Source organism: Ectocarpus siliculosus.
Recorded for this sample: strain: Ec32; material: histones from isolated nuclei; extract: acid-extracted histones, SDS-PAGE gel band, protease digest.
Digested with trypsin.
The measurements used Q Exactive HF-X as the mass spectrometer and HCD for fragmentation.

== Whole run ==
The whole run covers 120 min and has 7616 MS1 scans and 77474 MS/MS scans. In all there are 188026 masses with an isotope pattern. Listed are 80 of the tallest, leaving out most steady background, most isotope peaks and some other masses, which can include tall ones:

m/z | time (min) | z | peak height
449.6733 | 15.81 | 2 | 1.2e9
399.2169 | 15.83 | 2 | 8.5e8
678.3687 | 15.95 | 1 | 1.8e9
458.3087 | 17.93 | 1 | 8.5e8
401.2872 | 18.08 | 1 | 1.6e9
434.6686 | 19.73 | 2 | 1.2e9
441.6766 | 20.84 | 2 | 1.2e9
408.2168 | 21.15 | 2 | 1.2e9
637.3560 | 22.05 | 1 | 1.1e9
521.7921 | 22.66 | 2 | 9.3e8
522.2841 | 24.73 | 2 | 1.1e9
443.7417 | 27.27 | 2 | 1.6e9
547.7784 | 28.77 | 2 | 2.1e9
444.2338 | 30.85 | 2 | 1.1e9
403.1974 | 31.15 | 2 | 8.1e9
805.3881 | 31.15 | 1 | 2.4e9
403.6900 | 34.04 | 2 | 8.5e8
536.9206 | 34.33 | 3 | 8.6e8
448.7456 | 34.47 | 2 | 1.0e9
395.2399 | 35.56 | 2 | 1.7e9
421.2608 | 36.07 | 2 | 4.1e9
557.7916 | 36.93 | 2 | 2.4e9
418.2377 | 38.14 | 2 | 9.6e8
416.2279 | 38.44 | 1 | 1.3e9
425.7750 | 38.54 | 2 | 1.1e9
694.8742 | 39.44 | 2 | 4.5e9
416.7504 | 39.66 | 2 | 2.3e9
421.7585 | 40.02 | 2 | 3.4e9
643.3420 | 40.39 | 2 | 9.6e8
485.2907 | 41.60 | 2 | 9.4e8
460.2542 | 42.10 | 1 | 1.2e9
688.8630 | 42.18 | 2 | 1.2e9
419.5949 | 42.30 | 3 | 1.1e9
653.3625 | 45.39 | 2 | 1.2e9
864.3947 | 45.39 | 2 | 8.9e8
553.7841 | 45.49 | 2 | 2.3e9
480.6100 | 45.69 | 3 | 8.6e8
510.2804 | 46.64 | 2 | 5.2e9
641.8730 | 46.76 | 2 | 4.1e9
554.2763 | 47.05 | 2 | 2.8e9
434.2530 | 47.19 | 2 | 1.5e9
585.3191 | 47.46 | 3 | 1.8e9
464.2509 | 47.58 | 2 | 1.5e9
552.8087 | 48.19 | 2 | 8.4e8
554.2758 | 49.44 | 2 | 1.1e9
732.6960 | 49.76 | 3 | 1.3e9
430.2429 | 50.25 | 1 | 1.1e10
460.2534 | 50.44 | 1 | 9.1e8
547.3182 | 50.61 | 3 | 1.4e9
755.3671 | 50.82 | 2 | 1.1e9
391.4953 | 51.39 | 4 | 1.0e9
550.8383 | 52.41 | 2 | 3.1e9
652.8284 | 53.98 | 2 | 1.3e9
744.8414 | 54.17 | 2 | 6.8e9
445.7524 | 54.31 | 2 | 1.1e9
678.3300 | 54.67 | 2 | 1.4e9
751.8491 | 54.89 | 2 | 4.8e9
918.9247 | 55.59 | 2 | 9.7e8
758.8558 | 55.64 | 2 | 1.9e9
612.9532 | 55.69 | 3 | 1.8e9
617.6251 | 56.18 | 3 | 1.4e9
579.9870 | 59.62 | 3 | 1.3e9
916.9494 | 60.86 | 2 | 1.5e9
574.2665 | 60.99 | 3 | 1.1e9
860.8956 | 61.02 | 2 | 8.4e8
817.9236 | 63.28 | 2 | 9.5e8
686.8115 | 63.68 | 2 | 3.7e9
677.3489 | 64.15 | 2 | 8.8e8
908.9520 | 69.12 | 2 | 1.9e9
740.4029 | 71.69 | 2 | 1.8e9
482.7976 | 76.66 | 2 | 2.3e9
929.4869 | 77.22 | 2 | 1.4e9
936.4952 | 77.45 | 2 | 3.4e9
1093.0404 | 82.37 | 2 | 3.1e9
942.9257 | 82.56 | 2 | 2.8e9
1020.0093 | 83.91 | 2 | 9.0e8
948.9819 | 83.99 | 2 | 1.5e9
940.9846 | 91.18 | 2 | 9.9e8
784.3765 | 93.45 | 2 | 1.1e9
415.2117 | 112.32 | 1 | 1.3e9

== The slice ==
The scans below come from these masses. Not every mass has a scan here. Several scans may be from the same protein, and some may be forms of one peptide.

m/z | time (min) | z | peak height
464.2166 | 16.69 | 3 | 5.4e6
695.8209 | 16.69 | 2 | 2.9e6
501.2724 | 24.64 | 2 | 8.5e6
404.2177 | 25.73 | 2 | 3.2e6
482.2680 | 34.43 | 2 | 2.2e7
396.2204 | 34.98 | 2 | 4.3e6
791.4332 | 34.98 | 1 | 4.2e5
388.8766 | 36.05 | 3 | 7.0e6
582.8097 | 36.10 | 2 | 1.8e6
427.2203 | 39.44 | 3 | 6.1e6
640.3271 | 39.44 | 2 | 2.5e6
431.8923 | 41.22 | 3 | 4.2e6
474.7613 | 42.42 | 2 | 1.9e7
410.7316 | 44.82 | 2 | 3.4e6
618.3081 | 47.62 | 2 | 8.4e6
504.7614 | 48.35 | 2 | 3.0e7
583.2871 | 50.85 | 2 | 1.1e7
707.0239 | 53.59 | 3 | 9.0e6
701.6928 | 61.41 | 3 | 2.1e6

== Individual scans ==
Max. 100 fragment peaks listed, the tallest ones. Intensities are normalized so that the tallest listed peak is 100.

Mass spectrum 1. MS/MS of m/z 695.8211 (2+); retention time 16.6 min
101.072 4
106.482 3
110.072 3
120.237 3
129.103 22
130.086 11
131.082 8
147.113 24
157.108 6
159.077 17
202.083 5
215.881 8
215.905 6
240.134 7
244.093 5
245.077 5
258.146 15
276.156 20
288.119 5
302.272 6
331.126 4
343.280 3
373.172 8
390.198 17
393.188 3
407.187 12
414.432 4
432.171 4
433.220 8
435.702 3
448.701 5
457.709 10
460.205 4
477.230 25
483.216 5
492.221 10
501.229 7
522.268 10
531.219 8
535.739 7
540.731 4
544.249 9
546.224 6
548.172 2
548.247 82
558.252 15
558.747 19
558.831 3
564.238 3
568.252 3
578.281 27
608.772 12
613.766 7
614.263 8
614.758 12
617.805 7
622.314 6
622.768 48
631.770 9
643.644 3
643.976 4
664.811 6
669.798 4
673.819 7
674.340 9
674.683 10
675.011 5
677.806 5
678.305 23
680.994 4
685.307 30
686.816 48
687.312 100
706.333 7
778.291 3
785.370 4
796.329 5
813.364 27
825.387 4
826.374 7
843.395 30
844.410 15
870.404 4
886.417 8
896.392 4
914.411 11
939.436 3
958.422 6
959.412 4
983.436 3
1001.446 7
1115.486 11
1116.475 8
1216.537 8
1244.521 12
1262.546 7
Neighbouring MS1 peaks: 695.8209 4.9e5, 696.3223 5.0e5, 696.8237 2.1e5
Likeliest peptide: RFEDHQTSNEK, 0.99
From: 26S proteasome regulatory subunit (Esi_0253_0009, D7FTN9)
Peak identities:
m/z 147.11: y1
m/z 276.16: y2
m/z 390.20: y3
m/z 477.23: y4
m/z 578.28: y5
m/z 706.33: y6
m/z 843.40: y7
m/z 958.42: y8
m/z 433.22: b3
m/z 548.25: b4
m/z 685.31: b5
m/z 813.36: b6
m/z 407.19: b6^2
m/z 914.41: b7
m/z 457.71: b7^2
m/z 1001.45: b8
m/z 501.23: b8^2
m/z 1115.49: b9
m/z 558.25: b9^2
m/z 1244.52: b10
m/z 622.77: b10^2
m/z 129.10: y1-H2O
m/z 130.09: y1-NH3
m/z 258.15: y2-H2O
m/z 373.17: y3-NH3
m/z 460.21: y4-NH3
m/z 825.39: y7-H2O
m/z 826.37: y7-NH3
m/z 531.22: b4-NH3
m/z 448.70: b7-H2O^2
m/z 983.44: b8-H2O
m/z 492.22: b8-H2O^2
m/z 613.77: b10-H2O^2
m/z 785.37: a6
m/z 886.42: a7
m/z 1216.54: a10
m/z 686.82: precursor-H2O^2
m/z 687.31: precursor-NH3^2
m/z 202.08: internal SN
m/z 244.09: internal NE
m/z 245.08: internal ED
m/z 331.13: internal SNE
m/z 432.17: internal TSNE
m/z 101.07: immonium Q
m/z 110.07: immonium H
m/z 614.26: b10-H2O^2 13C

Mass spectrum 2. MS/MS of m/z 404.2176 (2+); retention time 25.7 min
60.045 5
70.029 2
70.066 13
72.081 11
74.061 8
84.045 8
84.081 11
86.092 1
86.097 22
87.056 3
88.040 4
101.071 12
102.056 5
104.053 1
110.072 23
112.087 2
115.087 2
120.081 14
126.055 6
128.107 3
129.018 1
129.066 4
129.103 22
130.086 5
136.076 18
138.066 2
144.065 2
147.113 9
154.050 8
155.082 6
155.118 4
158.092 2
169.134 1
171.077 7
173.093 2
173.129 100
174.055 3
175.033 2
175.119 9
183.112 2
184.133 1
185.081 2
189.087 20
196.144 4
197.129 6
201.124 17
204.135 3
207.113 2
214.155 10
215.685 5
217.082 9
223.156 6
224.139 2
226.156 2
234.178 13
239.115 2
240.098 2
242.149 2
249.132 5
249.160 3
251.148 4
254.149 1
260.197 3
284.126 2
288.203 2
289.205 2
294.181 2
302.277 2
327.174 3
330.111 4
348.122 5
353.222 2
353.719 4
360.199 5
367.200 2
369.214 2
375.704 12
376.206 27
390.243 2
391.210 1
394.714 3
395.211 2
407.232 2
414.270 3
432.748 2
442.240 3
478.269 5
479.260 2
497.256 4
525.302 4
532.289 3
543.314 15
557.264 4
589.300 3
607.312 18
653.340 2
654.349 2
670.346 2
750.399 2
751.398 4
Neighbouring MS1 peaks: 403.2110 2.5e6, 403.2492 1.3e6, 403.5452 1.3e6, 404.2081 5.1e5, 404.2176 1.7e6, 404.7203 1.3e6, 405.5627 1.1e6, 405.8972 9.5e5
Likeliest peptide: TVEAM(ox)LK, 0.99
From: 26S proteasome regulatory subunit (Esi_0253_0009, D7FTN9)
Peak identities:
m/z 147.11: y1
m/z 260.20: y2
m/z 407.23: y3
m/z 478.27: y4
m/z 607.31: y5
m/z 201.12: b2
m/z 129.10: y1-H2O
m/z 130.09: y1-NH3
m/z 414.27: y4-CH4SO
m/z 543.31: y5-CH4SO
m/z 589.30: y5-H2O
m/z 183.11: b2-H2O
m/z 74.06: a1
m/z 173.13: a2
m/z 395.21: precursor-H2O^2
m/z 330.11: internal EAM(ox)-H2O
m/z 348.12: internal EAM(ox)
m/z 72.08: immonium V
m/z 84.05: immonium E-H2O
m/z 84.08: immonium K-NH3
m/z 86.10: immonium L/I
m/z 102.06: immonium E
m/z 104.05: immonium M

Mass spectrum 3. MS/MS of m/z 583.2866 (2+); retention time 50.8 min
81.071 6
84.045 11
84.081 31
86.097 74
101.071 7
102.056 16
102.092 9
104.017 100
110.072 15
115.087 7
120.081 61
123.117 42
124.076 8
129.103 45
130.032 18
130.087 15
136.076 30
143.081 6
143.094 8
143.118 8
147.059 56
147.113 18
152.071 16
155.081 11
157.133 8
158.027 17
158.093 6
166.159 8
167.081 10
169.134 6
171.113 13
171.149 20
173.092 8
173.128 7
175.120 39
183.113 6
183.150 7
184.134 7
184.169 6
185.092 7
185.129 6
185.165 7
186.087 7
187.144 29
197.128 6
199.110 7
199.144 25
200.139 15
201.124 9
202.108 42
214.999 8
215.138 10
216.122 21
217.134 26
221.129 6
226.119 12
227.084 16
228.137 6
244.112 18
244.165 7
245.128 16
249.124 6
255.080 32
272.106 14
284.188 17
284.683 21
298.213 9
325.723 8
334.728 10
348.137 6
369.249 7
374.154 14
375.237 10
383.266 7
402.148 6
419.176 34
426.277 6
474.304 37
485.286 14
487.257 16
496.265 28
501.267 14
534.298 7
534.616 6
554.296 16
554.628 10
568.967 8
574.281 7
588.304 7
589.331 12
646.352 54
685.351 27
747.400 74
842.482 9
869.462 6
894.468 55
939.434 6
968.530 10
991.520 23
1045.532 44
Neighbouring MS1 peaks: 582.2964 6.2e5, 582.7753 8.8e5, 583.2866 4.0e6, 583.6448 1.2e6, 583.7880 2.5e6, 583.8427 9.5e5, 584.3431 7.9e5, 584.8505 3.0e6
Likeliest peptide: C(pam)PFTGDVSIR, 0.90
From: Small ribosomal subunit protein uS17 (Esi_0002_0268, D7FQB6)
Peak identities:
m/z 175.12: y1
m/z 375.24: y3
m/z 474.30: y4
m/z 589.33: y5
m/z 646.35: y6
m/z 747.40: y7
m/z 894.47: y8
m/z 991.52: y9
m/z 496.27: y9^2
m/z 272.11: b2
m/z 419.18: b3
m/z 158.09: y1-NH3
m/z 487.26: y9-H2O^2
m/z 147.06: a1
m/z 244.11: a2
m/z 574.28: precursor-H2O^2
m/z 86.10: immonium L/I
m/z 120.08: immonium F

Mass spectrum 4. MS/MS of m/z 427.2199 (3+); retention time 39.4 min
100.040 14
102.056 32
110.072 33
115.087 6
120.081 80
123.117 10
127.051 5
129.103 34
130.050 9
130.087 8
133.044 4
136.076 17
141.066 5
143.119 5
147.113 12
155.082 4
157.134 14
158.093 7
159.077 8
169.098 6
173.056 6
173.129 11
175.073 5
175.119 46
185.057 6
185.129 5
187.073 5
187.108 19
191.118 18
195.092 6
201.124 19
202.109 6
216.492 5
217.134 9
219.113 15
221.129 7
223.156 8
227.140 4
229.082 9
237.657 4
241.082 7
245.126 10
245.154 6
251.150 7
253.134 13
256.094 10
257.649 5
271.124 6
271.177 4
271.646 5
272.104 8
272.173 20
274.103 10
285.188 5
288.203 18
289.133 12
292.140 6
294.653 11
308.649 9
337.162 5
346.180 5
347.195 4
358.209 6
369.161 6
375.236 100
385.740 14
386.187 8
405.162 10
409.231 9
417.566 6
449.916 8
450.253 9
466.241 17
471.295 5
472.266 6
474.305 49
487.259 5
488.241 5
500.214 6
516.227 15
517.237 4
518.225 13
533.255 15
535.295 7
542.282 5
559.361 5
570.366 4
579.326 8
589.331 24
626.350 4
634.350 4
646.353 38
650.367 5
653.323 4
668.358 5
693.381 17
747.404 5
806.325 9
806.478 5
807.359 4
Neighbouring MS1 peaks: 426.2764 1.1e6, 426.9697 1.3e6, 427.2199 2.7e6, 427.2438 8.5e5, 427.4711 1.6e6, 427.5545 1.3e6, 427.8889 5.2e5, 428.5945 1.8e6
Relative to scan 3, the neutral mass is about 114.08 Da heavier. Shared peaks include scan 3's y1, y3, y4, y5, y6 and y7. Moved by the same mass: that scan's b2 to 386.19 (b3 here), b3 to 533.26 (b4 here).
Likeliest peptide: KC(cam)PFTGDVSIR, 0.99
From: Small ribosomal subunit protein uS17 (Esi_0002_0268, D7FQB6)
Peak identities:
m/z 175.12: y1
m/z 288.20: y2
m/z 375.24: y3
m/z 474.31: y4
m/z 237.66: y4^2
m/z 589.33: y5
m/z 646.35: y6
m/z 747.40: y7
m/z 289.13: b2
m/z 386.19: b3
m/z 533.26: b4
m/z 158.09: y1-NH3
m/z 271.18: y2-NH3
m/z 358.21: y3-NH3
m/z 487.26: y9-H2O^2
m/z 271.12: b2-H2O
m/z 272.10: b2-NH3
m/z 369.16: b3-NH3
m/z 516.23: b4-NH3
m/z 308.65: b5-H2O^2
m/z 337.16: b6-H2O^2
m/z 256.09: internal TGD-H2O
m/z 274.10: internal TGD
m/z 346.18: internal PFT
m/z 405.16: internal C(cam)PF
m/z 518.23: internal PFTGD
m/z 120.08: immonium F
m/z 133.04: immonium C(cam)

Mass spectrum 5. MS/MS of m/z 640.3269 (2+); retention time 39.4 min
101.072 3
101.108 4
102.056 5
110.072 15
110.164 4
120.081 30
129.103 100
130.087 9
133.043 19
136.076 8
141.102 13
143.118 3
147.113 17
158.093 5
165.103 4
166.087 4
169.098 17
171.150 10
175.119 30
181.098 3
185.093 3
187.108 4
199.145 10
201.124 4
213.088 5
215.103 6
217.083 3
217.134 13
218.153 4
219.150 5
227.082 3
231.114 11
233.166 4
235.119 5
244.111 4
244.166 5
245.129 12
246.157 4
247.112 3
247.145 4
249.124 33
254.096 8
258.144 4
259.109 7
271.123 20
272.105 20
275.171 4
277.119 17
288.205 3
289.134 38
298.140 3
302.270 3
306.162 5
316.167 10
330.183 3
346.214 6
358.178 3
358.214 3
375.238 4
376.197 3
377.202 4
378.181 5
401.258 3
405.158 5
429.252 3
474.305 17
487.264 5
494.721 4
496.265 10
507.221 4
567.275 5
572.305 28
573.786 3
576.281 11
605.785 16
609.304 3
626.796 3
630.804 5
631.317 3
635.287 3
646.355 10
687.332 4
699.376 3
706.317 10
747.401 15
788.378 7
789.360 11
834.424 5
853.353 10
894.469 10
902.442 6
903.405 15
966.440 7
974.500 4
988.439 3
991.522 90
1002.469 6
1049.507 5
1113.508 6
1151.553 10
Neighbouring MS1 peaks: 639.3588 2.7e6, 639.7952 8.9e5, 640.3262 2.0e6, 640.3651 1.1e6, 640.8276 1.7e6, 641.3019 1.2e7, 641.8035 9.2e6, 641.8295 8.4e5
The same neutral mass as scan 4, at another charge and at about the same time. Recurring here: scan 4's b2, y1, y2, y3, y4, y6 and y7.
Likeliest peptide: KC(cam)PFTGDVSIR, 0.99
From: Small ribosomal subunit protein uS17 (Esi_0002_0268, D7FQB6)
Peak identities:
m/z 175.12: y1
m/z 288.21: y2
m/z 375.24: y3
m/z 474.31: y4
m/z 646.36: y6
m/z 747.40: y7
m/z 894.47: y8
m/z 991.52: y9
m/z 496.27: y9^2
m/z 1151.55: y10
m/z 576.28: y10^2
m/z 289.13: b2
m/z 158.09: y1-NH3
m/z 572.31: y5-NH3
m/z 974.50: y9-NH3
m/z 487.26: y9-H2O^2
m/z 567.28: y10-H2O^2
m/z 271.12: b2-H2O
m/z 272.11: b2-NH3
m/z 101.11: a1
m/z 631.32: precursor-H2O^2
m/z 405.16: internal C(cam)PF
m/z 120.08: immonium F
m/z 133.04: immonium C(cam)
Apparently also in the isolation window: APFIM(ox)AQEC(cam)AK [z=2] - y1 147.11, b2 169.10, y2 218.15, b3 316.17, y3 378.18, b4 429.25, y4 507.22, y5 635.29, y6 706.32, y7 853.35, y8 966.44, y9 1113.51

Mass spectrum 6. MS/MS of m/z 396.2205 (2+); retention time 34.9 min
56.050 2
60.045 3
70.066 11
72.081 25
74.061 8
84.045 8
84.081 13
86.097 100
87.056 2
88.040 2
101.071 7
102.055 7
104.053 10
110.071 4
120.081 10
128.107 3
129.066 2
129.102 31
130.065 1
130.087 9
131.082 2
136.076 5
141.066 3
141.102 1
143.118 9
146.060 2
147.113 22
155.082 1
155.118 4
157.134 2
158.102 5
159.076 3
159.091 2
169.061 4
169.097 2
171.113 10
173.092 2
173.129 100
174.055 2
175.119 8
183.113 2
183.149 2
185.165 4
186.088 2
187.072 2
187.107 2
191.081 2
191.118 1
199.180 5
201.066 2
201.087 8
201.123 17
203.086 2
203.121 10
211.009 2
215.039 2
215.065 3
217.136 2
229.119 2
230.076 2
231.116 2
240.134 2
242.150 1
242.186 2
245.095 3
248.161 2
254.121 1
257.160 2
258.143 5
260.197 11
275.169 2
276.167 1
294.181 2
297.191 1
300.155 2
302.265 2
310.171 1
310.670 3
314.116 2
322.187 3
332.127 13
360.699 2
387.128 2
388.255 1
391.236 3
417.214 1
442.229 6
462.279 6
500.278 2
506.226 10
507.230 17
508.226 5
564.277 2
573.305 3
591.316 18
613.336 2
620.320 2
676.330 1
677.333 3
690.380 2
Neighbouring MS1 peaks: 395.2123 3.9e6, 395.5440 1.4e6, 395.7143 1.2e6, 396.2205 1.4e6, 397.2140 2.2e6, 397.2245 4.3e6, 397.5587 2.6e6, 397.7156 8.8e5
Relative to scan 2, the neutral mass is about 15.99 Da lighter. Shared peaks include scan 2's b2, y1 and y2. Moved by the same mass: scan 2's y3 to 391.24, y4 to 462.28, y5 to 591.32.
Likeliest peptide: TVEAMLK, 0.99
From: 26S proteasome regulatory subunit (Esi_0253_0009, D7FTN9)
Peak identities:
m/z 147.11: y1
m/z 260.20: y2
m/z 391.24: y3
m/z 462.28: y4
m/z 591.32: y5
m/z 690.38: y6
m/z 201.12: b2
m/z 129.10: y1-H2O
m/z 130.09: y1-NH3
m/z 242.19: y2-H2O
m/z 573.31: y5-H2O
m/z 183.11: b2-H2O
m/z 74.06: a1
m/z 173.13: a2
m/z 173.09: internal EA-CO
m/z 201.09: internal EA
m/z 203.09: internal AM
m/z 229.12: internal VE
m/z 300.16: internal VEA
m/z 314.12: internal EAM-H2O
m/z 332.13: internal EAM
m/z 72.08: immonium V
m/z 84.05: immonium E-H2O
m/z 84.08: immonium K-NH3
m/z 86.10: immonium L/I
m/z 102.06: immonium E
m/z 104.05: immonium M

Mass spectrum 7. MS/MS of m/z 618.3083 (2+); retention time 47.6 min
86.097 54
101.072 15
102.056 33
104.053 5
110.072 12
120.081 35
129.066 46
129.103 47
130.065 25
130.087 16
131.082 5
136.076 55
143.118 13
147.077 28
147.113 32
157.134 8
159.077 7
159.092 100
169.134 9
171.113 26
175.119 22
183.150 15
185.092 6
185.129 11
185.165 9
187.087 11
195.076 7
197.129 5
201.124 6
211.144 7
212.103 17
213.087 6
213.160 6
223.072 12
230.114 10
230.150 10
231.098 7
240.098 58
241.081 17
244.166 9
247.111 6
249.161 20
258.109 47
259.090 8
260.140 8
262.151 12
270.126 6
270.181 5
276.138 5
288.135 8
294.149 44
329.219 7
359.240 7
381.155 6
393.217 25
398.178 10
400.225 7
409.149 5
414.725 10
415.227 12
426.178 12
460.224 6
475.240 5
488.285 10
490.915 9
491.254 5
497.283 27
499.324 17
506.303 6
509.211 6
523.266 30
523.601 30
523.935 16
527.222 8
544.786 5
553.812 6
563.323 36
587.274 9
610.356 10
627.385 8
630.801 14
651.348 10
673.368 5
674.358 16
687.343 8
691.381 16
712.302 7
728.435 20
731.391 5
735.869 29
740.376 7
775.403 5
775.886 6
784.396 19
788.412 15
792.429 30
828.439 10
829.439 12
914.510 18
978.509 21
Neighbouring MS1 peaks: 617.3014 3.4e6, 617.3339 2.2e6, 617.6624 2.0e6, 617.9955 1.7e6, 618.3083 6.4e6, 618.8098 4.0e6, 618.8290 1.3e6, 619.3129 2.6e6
Likeliest peptide: EQWTQGLVM(ox)K, 0.99
From: 26S proteasome regulatory subunit (Esi_0253_0009, D7FTN9)
Peak identities:
m/z 147.11: y1
m/z 294.15: y2
m/z 393.22: y3
m/z 506.30: y4
m/z 563.32: y5
m/z 691.38: y6
m/z 792.43: y7
m/z 978.51: y8
m/z 258.11: b2
m/z 129.10: y1-H2O
m/z 130.09: y1-NH3
m/z 230.15: y2-CH4SO
m/z 276.14: y2-H2O
m/z 329.22: y3-CH4SO
m/z 499.32: y5-CH4SO
m/z 627.39: y6-CH4SO
m/z 674.36: y6-NH3
m/z 728.44: y7-CH4SO
m/z 775.40: y7-NH3
m/z 914.51: y8-CH4SO
m/z 544.79: y9-H2O^2
m/z 240.10: b2-H2O
m/z 241.08: b2-NH3
m/z 426.18: b3-H2O
m/z 527.22: b4-H2O
m/z 712.30: b6-H2O
m/z 102.06: a1
m/z 230.11: a2
m/z 270.18: internal GLV
m/z 86.10: immonium L/I
m/z 101.07: immonium Q
m/z 104.05: immonium M
m/z 159.09: immonium W

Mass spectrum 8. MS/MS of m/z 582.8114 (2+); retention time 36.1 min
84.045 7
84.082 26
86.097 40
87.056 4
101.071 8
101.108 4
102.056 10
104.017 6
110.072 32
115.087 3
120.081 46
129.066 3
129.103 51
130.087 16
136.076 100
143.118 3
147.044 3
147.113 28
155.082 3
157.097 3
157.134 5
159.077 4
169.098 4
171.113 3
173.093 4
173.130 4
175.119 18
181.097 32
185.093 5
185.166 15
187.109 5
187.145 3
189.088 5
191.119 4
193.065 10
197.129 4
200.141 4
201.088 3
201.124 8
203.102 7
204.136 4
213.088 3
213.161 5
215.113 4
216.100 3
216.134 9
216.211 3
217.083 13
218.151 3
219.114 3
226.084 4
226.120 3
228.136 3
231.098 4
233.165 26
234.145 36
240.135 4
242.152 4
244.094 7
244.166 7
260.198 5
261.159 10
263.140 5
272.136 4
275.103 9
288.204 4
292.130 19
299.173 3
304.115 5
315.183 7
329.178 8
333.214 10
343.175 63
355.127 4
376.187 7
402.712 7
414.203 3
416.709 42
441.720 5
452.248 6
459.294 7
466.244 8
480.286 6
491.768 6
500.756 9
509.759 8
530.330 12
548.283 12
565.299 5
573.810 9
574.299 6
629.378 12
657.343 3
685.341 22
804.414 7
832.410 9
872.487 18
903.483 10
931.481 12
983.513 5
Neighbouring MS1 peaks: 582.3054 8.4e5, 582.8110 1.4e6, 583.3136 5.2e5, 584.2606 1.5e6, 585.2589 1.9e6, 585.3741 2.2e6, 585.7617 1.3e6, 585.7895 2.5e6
Likeliest peptide: RDYLHFVSK, 0.99
From: Small ribosomal subunit protein uS17 (Esi_0002_0268, D7FQB6)
Peak identities:
m/z 147.11: y1
m/z 234.15: y2
m/z 333.21: y3
m/z 480.29: y4
m/z 272.14: b2
m/z 548.28: b4
m/z 685.34: b5
m/z 343.18: b5^2
m/z 832.41: b6
m/z 416.71: b6^2
m/z 931.48: b7
m/z 466.24: b7^2
m/z 509.76: b8^2
m/z 129.10: y1-H2O
m/z 130.09: y1-NH3
m/z 216.13: y2-H2O
m/z 500.76: b8-H2O^2
m/z 657.34: a5
m/z 804.41: a6
m/z 903.48: a7
m/z 573.81: precursor-H2O^2
m/z 574.30: precursor-NH3^2
m/z 169.10: internal VS-H2O
m/z 187.11: internal VS
m/z 84.08: immonium K-NH3
m/z 86.10: immonium L/I
m/z 101.11: immonium K
m/z 110.07: immonium H
m/z 120.08: immonium F
m/z 136.08: immonium Y

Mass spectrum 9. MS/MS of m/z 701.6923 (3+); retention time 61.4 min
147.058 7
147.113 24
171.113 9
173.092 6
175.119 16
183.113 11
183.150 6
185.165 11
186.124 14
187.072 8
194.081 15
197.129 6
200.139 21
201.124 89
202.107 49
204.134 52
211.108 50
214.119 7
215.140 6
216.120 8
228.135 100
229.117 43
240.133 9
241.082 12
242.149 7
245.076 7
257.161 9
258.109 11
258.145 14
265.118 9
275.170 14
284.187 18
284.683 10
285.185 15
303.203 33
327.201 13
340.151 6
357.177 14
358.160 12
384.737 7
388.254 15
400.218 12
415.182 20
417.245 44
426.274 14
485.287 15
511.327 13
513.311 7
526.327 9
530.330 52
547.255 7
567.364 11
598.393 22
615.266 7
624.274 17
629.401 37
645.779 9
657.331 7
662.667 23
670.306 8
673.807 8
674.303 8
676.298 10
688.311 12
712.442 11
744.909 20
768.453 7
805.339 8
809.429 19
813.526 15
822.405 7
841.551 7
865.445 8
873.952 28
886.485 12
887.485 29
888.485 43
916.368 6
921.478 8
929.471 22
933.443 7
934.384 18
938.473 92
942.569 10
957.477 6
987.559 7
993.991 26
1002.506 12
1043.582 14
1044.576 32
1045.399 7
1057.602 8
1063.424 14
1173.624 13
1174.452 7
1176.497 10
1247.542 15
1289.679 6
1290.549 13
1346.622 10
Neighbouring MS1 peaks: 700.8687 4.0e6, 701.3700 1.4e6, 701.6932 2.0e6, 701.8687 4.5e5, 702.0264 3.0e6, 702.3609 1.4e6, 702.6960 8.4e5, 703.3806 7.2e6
Likeliest peptide: VQEEEGK(me)TMDELAVLNVGK, 0.85
From: 26S proteasome regulatory subunit (Esi_0253_0009, D7FTN9)
Peak identities:
m/z 147.11: y1
m/z 204.13: y2
m/z 303.20: y3
m/z 417.25: y4
m/z 530.33: y5
m/z 629.40: y6
m/z 813.53: y8
m/z 942.57: y9
m/z 1289.68: y12
m/z 744.91: y14^2
m/z 809.43: y15^2
m/z 873.95: y16^2
m/z 938.47: y17^2
m/z 1002.51: y18^2
m/z 228.14: b2
m/z 357.18: b3
m/z 615.27: b5
m/z 1290.55: b11
m/z 645.78: b11^2
m/z 186.12: y2-H2O
m/z 400.22: y4-NH3
m/z 865.45: y16-NH3^2
m/z 929.47: y17-H2O^2
m/z 993.99: y18-NH3^2
m/z 211.11: b2-NH3
m/z 340.15: b3-NH3
m/z 200.14: a2
m/z 171.11: internal AV
m/z 187.07: internal EG
m/z 214.12: internal NV
m/z 245.08: internal DE
m/z 258.11: internal QE
m/z 327.20: internal VLN
m/z 358.16: internal DEL
m/z 426.27: internal VLNV

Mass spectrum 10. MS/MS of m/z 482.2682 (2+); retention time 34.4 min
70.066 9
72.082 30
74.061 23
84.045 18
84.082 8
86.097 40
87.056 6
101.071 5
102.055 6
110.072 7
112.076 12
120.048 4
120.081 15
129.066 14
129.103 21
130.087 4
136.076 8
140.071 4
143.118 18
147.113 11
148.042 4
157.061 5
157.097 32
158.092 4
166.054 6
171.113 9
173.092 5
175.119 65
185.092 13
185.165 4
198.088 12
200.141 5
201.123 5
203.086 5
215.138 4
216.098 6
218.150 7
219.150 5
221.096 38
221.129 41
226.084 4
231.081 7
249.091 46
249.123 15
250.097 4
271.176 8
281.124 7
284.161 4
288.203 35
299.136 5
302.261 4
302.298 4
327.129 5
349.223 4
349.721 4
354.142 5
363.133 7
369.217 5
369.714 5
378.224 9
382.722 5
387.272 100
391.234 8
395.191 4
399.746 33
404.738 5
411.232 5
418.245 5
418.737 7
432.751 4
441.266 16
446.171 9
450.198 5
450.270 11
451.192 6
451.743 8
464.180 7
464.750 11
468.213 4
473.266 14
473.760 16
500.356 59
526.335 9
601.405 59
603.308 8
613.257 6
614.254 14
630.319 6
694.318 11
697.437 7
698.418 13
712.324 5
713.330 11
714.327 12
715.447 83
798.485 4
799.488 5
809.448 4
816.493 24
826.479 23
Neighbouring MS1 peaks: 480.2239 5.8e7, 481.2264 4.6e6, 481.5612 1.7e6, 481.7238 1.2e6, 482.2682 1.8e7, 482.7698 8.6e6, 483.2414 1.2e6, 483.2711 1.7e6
Likeliest peptide: M(ox)TNTIVIR, 0.99
From: Small ribosomal subunit protein uS17 (Esi_0002_0268, D7FQB6)
Peak identities:
m/z 175.12: y1
m/z 288.20: y2
m/z 387.27: y3
m/z 500.36: y4
m/z 601.41: y5
m/z 715.45: y6
m/z 816.49: y7
m/z 249.09: b2
m/z 363.13: b3
m/z 464.18: b4
m/z 158.09: y1-NH3
m/z 271.18: y2-NH3
m/z 697.44: y6-H2O
m/z 698.42: y6-NH3
m/z 349.22: y6-H2O^2
m/z 798.49: y7-H2O
m/z 399.75: y7-H2O^2
m/z 185.09: b2-CH4SO
m/z 231.08: b2-H2O
m/z 299.14: b3-CH4SO
m/z 446.17: b4-H2O
m/z 120.05: a1
m/z 221.10: a2
m/z 450.27: precursor-CH4SO^2
m/z 473.27: precursor-H2O^2
m/z 473.76: precursor-NH3^2
m/z 198.09: internal TN-H2O
m/z 215.14: internal TI
m/z 216.10: internal TN
m/z 72.08: immonium V
m/z 74.06: immonium T
m/z 86.10: immonium L/I
m/z 87.06: immonium N

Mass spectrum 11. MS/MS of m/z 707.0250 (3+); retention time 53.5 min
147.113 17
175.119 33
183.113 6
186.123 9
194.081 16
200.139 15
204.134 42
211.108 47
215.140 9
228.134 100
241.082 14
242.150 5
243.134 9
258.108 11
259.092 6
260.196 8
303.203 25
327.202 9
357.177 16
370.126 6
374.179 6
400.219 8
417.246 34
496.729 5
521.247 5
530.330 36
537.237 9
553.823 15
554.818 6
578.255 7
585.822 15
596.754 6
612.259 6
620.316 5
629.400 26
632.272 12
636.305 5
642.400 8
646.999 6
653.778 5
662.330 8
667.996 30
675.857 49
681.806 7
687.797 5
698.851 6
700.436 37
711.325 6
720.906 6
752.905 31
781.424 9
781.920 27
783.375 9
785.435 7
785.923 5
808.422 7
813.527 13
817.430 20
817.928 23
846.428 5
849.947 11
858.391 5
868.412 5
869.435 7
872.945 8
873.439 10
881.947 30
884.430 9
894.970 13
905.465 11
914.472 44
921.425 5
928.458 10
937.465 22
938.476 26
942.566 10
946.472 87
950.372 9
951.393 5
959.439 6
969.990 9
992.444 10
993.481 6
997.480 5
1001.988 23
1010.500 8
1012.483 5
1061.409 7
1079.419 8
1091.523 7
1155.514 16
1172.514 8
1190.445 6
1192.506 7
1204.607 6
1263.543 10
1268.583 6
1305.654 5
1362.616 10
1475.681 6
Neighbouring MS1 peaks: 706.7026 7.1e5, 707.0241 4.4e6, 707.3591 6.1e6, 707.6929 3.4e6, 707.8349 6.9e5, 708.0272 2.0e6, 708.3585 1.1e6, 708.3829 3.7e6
Against scan 9, this peptide measures about 16.00 Da heavier. The peaks in common include that scan's y1, y2, y3, y4, y5, y6, y8 and y9. Moved by the same mass, divided by the ion's charge: that scan's b11^2 to 653.78, y14^2 to 752.91, y15^2 to 817.43, y16^2 to 881.95, y17^2 to 946.47.
Likeliest peptide: VQEEEGK(me)TM(ox)DELAVLNVGK, 0.65; alternatively VQEEEGKTM(ox)D(me)ELAVLNVGK, 0.15
From: 26S proteasome regulatory subunit (Esi_0253_0009, D7FTN9)
Peak identities for the first candidate:
m/z 147.11: y1
m/z 204.13: y2
m/z 303.20: y3
m/z 417.25: y4
m/z 530.33: y5
m/z 629.40: y6
m/z 700.44: y7
m/z 813.53: y8
m/z 942.57: y9
m/z 752.91: y14^2
m/z 817.43: y15^2
m/z 881.95: y16^2
m/z 946.47: y17^2
m/z 1010.50: y18^2
m/z 228.13: b2
m/z 357.18: b3
m/z 653.78: b11^2
m/z 186.12: y2-H2O
m/z 400.22: y4-NH3
m/z 720.91: y14-CH4SO^2
m/z 808.42: y15-H2O^2
m/z 849.95: y16-CH4SO^2
m/z 872.95: y16-H2O^2
m/z 873.44: y16-NH3^2
m/z 914.47: y17-CH4SO^2
m/z 937.47: y17-H2O^2
m/z 1001.99: y18-NH3^2
m/z 211.11: b2-NH3
m/z 200.14: a2
m/z 215.14: internal EL-CO
m/z 241.08: internal EE-H2O
m/z 243.13: internal EL
m/z 258.11: internal QE
m/z 259.09: internal EE
m/z 327.20: internal VLN
m/z 817.93: y15^2 13C

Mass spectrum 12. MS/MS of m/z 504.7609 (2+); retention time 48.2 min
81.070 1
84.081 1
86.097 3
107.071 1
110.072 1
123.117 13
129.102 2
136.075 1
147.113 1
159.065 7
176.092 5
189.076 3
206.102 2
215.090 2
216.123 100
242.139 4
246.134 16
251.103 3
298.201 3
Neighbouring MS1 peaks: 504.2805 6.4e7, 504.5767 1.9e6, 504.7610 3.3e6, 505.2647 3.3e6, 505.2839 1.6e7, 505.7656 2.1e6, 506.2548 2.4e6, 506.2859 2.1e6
Likeliest peptide: DYLHFVSK, 0.60
From: Small ribosomal subunit protein uS17 (Esi_0002_0268, D7FQB6), if the peptide is right
Peak identities:
m/z 147.11: y1
m/z 129.10: y1-H2O
m/z 251.10: a2
m/z 84.08: immonium K-NH3
m/z 86.10: immonium L/I
m/z 110.07: immonium H
m/z 136.08: immonium Y

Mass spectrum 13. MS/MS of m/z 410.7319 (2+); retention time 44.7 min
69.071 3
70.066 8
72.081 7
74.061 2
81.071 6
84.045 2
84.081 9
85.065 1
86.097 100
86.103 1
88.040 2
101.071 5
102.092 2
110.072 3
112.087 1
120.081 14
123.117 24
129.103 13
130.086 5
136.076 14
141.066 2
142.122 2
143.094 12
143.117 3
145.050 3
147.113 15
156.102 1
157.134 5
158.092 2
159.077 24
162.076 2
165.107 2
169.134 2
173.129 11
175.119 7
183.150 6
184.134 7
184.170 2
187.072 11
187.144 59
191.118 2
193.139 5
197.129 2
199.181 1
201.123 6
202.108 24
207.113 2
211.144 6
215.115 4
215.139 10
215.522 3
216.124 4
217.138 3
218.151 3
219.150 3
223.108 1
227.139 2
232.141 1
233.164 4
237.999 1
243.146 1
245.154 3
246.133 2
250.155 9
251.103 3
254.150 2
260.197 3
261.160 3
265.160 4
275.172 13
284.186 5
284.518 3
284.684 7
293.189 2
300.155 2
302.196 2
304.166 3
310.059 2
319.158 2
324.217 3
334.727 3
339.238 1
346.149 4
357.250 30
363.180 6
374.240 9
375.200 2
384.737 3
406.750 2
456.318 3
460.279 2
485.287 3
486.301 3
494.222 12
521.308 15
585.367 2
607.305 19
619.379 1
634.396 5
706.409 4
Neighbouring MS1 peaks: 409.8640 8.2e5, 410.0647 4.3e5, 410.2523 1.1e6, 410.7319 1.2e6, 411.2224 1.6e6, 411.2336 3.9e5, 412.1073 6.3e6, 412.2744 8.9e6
Likeliest peptide: DAIFVGAK, 0.99
From: Small ribosomal subunit protein uS17 (Esi_0002_0268, D7FQB6)
Peak identities:
m/z 147.11: y1
m/z 218.15: y2
m/z 275.17: y3
m/z 374.24: y4
m/z 521.31: y5
m/z 261.16: y5^2
m/z 634.40: y6
m/z 187.07: b2
m/z 300.16: b3
m/z 129.10: y1-H2O
m/z 130.09: y1-NH3
m/z 201.12: y2-NH3
m/z 88.04: a1
m/z 159.08: a2
m/z 304.17: internal FVG
m/z 375.20: internal FVGA
m/z 72.08: immonium V
m/z 84.08: immonium K-NH3
m/z 86.10: immonium L/I
m/z 120.08: immonium F

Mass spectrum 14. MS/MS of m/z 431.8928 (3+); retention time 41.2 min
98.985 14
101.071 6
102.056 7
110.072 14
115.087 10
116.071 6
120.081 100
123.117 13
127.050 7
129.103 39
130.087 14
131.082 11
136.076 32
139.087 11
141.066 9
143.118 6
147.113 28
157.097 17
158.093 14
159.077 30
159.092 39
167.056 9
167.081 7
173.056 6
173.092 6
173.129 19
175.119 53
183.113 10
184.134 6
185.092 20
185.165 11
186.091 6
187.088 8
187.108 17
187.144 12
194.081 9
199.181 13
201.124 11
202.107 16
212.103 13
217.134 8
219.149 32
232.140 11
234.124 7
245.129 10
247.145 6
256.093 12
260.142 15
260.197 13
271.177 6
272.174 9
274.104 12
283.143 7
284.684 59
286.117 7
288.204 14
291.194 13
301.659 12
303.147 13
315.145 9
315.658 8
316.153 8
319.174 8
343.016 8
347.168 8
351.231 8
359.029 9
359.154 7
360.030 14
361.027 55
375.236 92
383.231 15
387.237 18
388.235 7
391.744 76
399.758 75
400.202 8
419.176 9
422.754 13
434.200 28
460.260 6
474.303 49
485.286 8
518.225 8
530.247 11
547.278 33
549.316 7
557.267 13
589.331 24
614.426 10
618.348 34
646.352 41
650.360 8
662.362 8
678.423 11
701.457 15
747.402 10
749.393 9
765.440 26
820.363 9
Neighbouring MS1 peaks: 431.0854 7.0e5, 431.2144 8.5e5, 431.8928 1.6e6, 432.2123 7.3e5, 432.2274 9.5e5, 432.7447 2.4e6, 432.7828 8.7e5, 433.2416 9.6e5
Against scan 5, the neutral mass is about 14.02 Da heavier. The peaks in common include scan 5's y1, y2, y3, y4, y6 and y7. Moved by the same mass: that scan's b2 to 303.15.
Likeliest peptide: KC(pam)PFTGDVSIR, 0.75
From: Small ribosomal subunit protein uS17 (Esi_0002_0268, D7FQB6), if the peptide is right
Peak identities:
m/z 175.12: y1
m/z 288.20: y2
m/z 375.24: y3
m/z 474.30: y4
m/z 589.33: y5
m/z 646.35: y6
m/z 747.40: y7
m/z 303.15: b2
m/z 400.20: b3
m/z 820.36: b7
m/z 158.09: y1-NH3
m/z 271.18: y2-NH3
m/z 530.25: b4-NH3
m/z 315.66: b5-H2O^2
m/z 316.15: b5-NH3^2
m/z 256.09: internal TGD-H2O
m/z 274.10: internal TGD
m/z 359.15: internal GDVS
m/z 419.18: internal C(pam)PF
m/z 518.23: internal PFTGD
m/z 120.08: immonium F

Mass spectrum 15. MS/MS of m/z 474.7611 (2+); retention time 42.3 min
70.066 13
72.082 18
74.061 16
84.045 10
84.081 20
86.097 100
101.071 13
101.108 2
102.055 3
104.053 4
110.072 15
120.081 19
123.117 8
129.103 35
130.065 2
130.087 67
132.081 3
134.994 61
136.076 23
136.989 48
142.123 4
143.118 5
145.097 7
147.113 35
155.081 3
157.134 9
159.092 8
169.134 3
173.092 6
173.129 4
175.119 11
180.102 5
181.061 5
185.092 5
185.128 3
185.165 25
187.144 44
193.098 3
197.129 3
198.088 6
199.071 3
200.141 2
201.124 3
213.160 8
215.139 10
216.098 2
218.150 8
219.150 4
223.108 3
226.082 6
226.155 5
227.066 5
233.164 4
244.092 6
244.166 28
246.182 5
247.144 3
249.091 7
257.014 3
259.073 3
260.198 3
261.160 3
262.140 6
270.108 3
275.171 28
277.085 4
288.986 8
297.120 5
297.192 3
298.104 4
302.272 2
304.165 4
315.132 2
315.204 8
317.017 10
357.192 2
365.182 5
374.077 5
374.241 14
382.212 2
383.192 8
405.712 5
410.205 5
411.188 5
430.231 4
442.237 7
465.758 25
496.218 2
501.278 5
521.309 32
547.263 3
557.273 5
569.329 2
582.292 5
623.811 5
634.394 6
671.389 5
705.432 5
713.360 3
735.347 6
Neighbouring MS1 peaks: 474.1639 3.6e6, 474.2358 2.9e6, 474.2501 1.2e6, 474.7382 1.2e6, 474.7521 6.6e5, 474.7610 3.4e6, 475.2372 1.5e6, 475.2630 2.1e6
Relative to scan 13, the neutral mass is about 128.06 Da heavier. Shared peaks include that scan's y1, y2, y3, y4, y5, y5^2 and y6. Shifted by that mass: scan 13's b2 to 315.13 (b3 here).
Likeliest peptide: QDAIFVGAK, 0.99
From: Small ribosomal subunit protein uS17 (Esi_0002_0268, D7FQB6)
Peak identities:
m/z 147.11: y1
m/z 218.15: y2
m/z 275.17: y3
m/z 374.24: y4
m/z 521.31: y5
m/z 261.16: y5^2
m/z 634.39: y6
m/z 705.43: y7
m/z 244.09: b2
m/z 315.13: b3
m/z 129.10: y1-H2O
m/z 130.09: y1-NH3
m/z 200.14: y2-H2O
m/z 201.12: y2-NH3
m/z 226.08: b2-H2O
m/z 227.07: b2-NH3
m/z 297.12: b3-H2O
m/z 298.10: b3-NH3
m/z 410.21: b4-H2O
m/z 411.19: b4-NH3
m/z 557.27: b5-H2O
m/z 713.36: b7-H2O
m/z 101.07: a1
m/z 216.10: a2
m/z 465.76: precursor-H2O^2
m/z 157.13: internal AI-CO
m/z 185.13: internal AI
m/z 219.15: internal FV-CO
m/z 247.14: internal FV
m/z 304.17: internal FVG
m/z 72.08: immonium V
m/z 84.05: immonium Q-NH3
m/z 84.08: immonium K-NH3
m/z 86.10: immonium L/I
m/z 101.11: immonium K
m/z 120.08: immonium F

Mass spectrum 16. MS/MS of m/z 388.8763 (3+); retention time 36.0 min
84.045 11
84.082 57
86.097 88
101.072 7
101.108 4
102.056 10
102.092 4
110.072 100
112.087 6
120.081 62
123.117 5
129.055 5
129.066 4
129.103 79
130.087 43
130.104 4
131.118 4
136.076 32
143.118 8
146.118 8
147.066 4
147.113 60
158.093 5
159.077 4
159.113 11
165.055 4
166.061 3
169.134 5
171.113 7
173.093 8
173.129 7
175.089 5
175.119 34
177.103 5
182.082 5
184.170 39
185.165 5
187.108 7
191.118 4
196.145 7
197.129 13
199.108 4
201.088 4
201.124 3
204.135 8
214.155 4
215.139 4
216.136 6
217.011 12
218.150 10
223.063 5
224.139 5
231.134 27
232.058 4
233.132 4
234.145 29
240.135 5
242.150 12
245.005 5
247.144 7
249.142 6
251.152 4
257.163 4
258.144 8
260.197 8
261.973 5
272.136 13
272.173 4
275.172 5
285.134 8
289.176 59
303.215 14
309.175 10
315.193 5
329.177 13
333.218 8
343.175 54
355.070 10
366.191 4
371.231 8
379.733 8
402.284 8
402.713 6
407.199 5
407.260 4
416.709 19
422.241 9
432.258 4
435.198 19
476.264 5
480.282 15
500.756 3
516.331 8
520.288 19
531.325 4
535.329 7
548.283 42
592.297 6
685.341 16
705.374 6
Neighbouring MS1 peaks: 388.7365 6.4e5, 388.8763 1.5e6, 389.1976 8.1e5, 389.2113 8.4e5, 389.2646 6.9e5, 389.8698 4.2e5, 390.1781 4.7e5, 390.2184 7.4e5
Same neutral mass as scan 8, in a different charge state and at about the same time. The peaks in common include scan 8's b2, b4, b5, b5^2, b6^2, y1, y2 and y4.
Likeliest peptide: RDYLHFVSK, 0.99
From: Small ribosomal subunit protein uS17 (Esi_0002_0268, D7FQB6)
Peak identities:
m/z 147.11: y1
m/z 234.15: y2
m/z 480.28: y4
m/z 309.18: y5^2
m/z 272.14: b2
m/z 435.20: b3
m/z 548.28: b4
m/z 685.34: b5
m/z 343.18: b5^2
m/z 416.71: b6^2
m/z 129.10: y1-H2O
m/z 130.09: y1-NH3
m/z 216.14: y2-H2O
m/z 500.76: b8-H2O^2
m/z 520.29: a4
m/z 159.11: internal VS-CO
m/z 187.11: internal VS
m/z 247.14: internal FV
m/z 251.15: internal LH
m/z 285.13: internal HF
m/z 84.08: immonium K-NH3
m/z 86.10: immonium L/I
m/z 101.11: immonium K
m/z 110.07: immonium H
m/z 112.09: immonium R-NH3
m/z 120.08: immonium F
m/z 136.08: immonium Y
m/z 130.10: y1-H2O 13C

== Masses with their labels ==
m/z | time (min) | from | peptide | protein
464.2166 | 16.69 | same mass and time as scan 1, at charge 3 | RFEDHQTSNEK | 26S proteasome regulatory subunit (D7FTN9)
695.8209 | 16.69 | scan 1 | RFEDHQTSNEK | 26S proteasome regulatory subunit (D7FTN9)
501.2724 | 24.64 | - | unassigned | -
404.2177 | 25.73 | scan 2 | TVEAM(ox)LK | 26S proteasome regulatory subunit (D7FTN9)
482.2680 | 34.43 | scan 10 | M(ox)TNTIVIR | Small ribosomal subunit protein uS17 (D7FQB6)
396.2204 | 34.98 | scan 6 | TVEAMLK | 26S proteasome regulatory subunit (D7FTN9)
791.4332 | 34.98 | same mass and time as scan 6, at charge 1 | TVEAMLK | 26S proteasome regulatory subunit (D7FTN9)
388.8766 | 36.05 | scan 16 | RDYLHFVSK | Small ribosomal subunit protein uS17 (D7FQB6)
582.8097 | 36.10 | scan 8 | RDYLHFVSK | Small ribosomal subunit protein uS17 (D7FQB6)
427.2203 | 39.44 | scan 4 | KC(cam)PFTGDVSIR | Small ribosomal subunit protein uS17 (D7FQB6)
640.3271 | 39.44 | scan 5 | KC(cam)PFTGDVSIR | Small ribosomal subunit protein uS17 (D7FQB6)
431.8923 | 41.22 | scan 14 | KC(pam)PFTGDVSIR (uncertain) | Small ribosomal subunit protein uS17 (D7FQB6), if the peptide is right
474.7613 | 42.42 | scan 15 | QDAIFVGAK | Small ribosomal subunit protein uS17 (D7FQB6)
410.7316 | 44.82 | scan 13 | DAIFVGAK | Small ribosomal subunit protein uS17 (D7FQB6)
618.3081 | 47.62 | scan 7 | EQWTQGLVM(ox)K | 26S proteasome regulatory subunit (D7FTN9)
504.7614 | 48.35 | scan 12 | DYLHFVSK (uncertain) | Small ribosomal subunit protein uS17 (D7FQB6), if the peptide is right
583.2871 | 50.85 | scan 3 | C(pam)PFTGDVSIR | Small ribosomal subunit protein uS17 (D7FQB6)
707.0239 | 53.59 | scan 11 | VQEEEGK(me)TM(ox)DELAVLNVGK (site uncertain) | 26S proteasome regulatory subunit (D7FTN9)
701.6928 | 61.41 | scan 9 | VQEEEGK(me)TMDELAVLNVGK | 26S proteasome regulatory subunit (D7FTN9)

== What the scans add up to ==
- Scans 1, 2, 6, 7, 9 and 11: 4 peptides of 26S proteasome regulatory subunit (Esi_0253_0009, D7FTN9). These scans cover residues 223-250 and 259-277 of its 309 residues.
- Scans 3, 4, 5, 8, 10, 13, 15 and 16: 6 peptides of Small ribosomal subunit protein uS17 (Esi_0002_0268, D7FQB6). These scans cover residues 41-49, 87-97 and 111-127 of its 191 residues. Scans 12 and 14 may belong here too.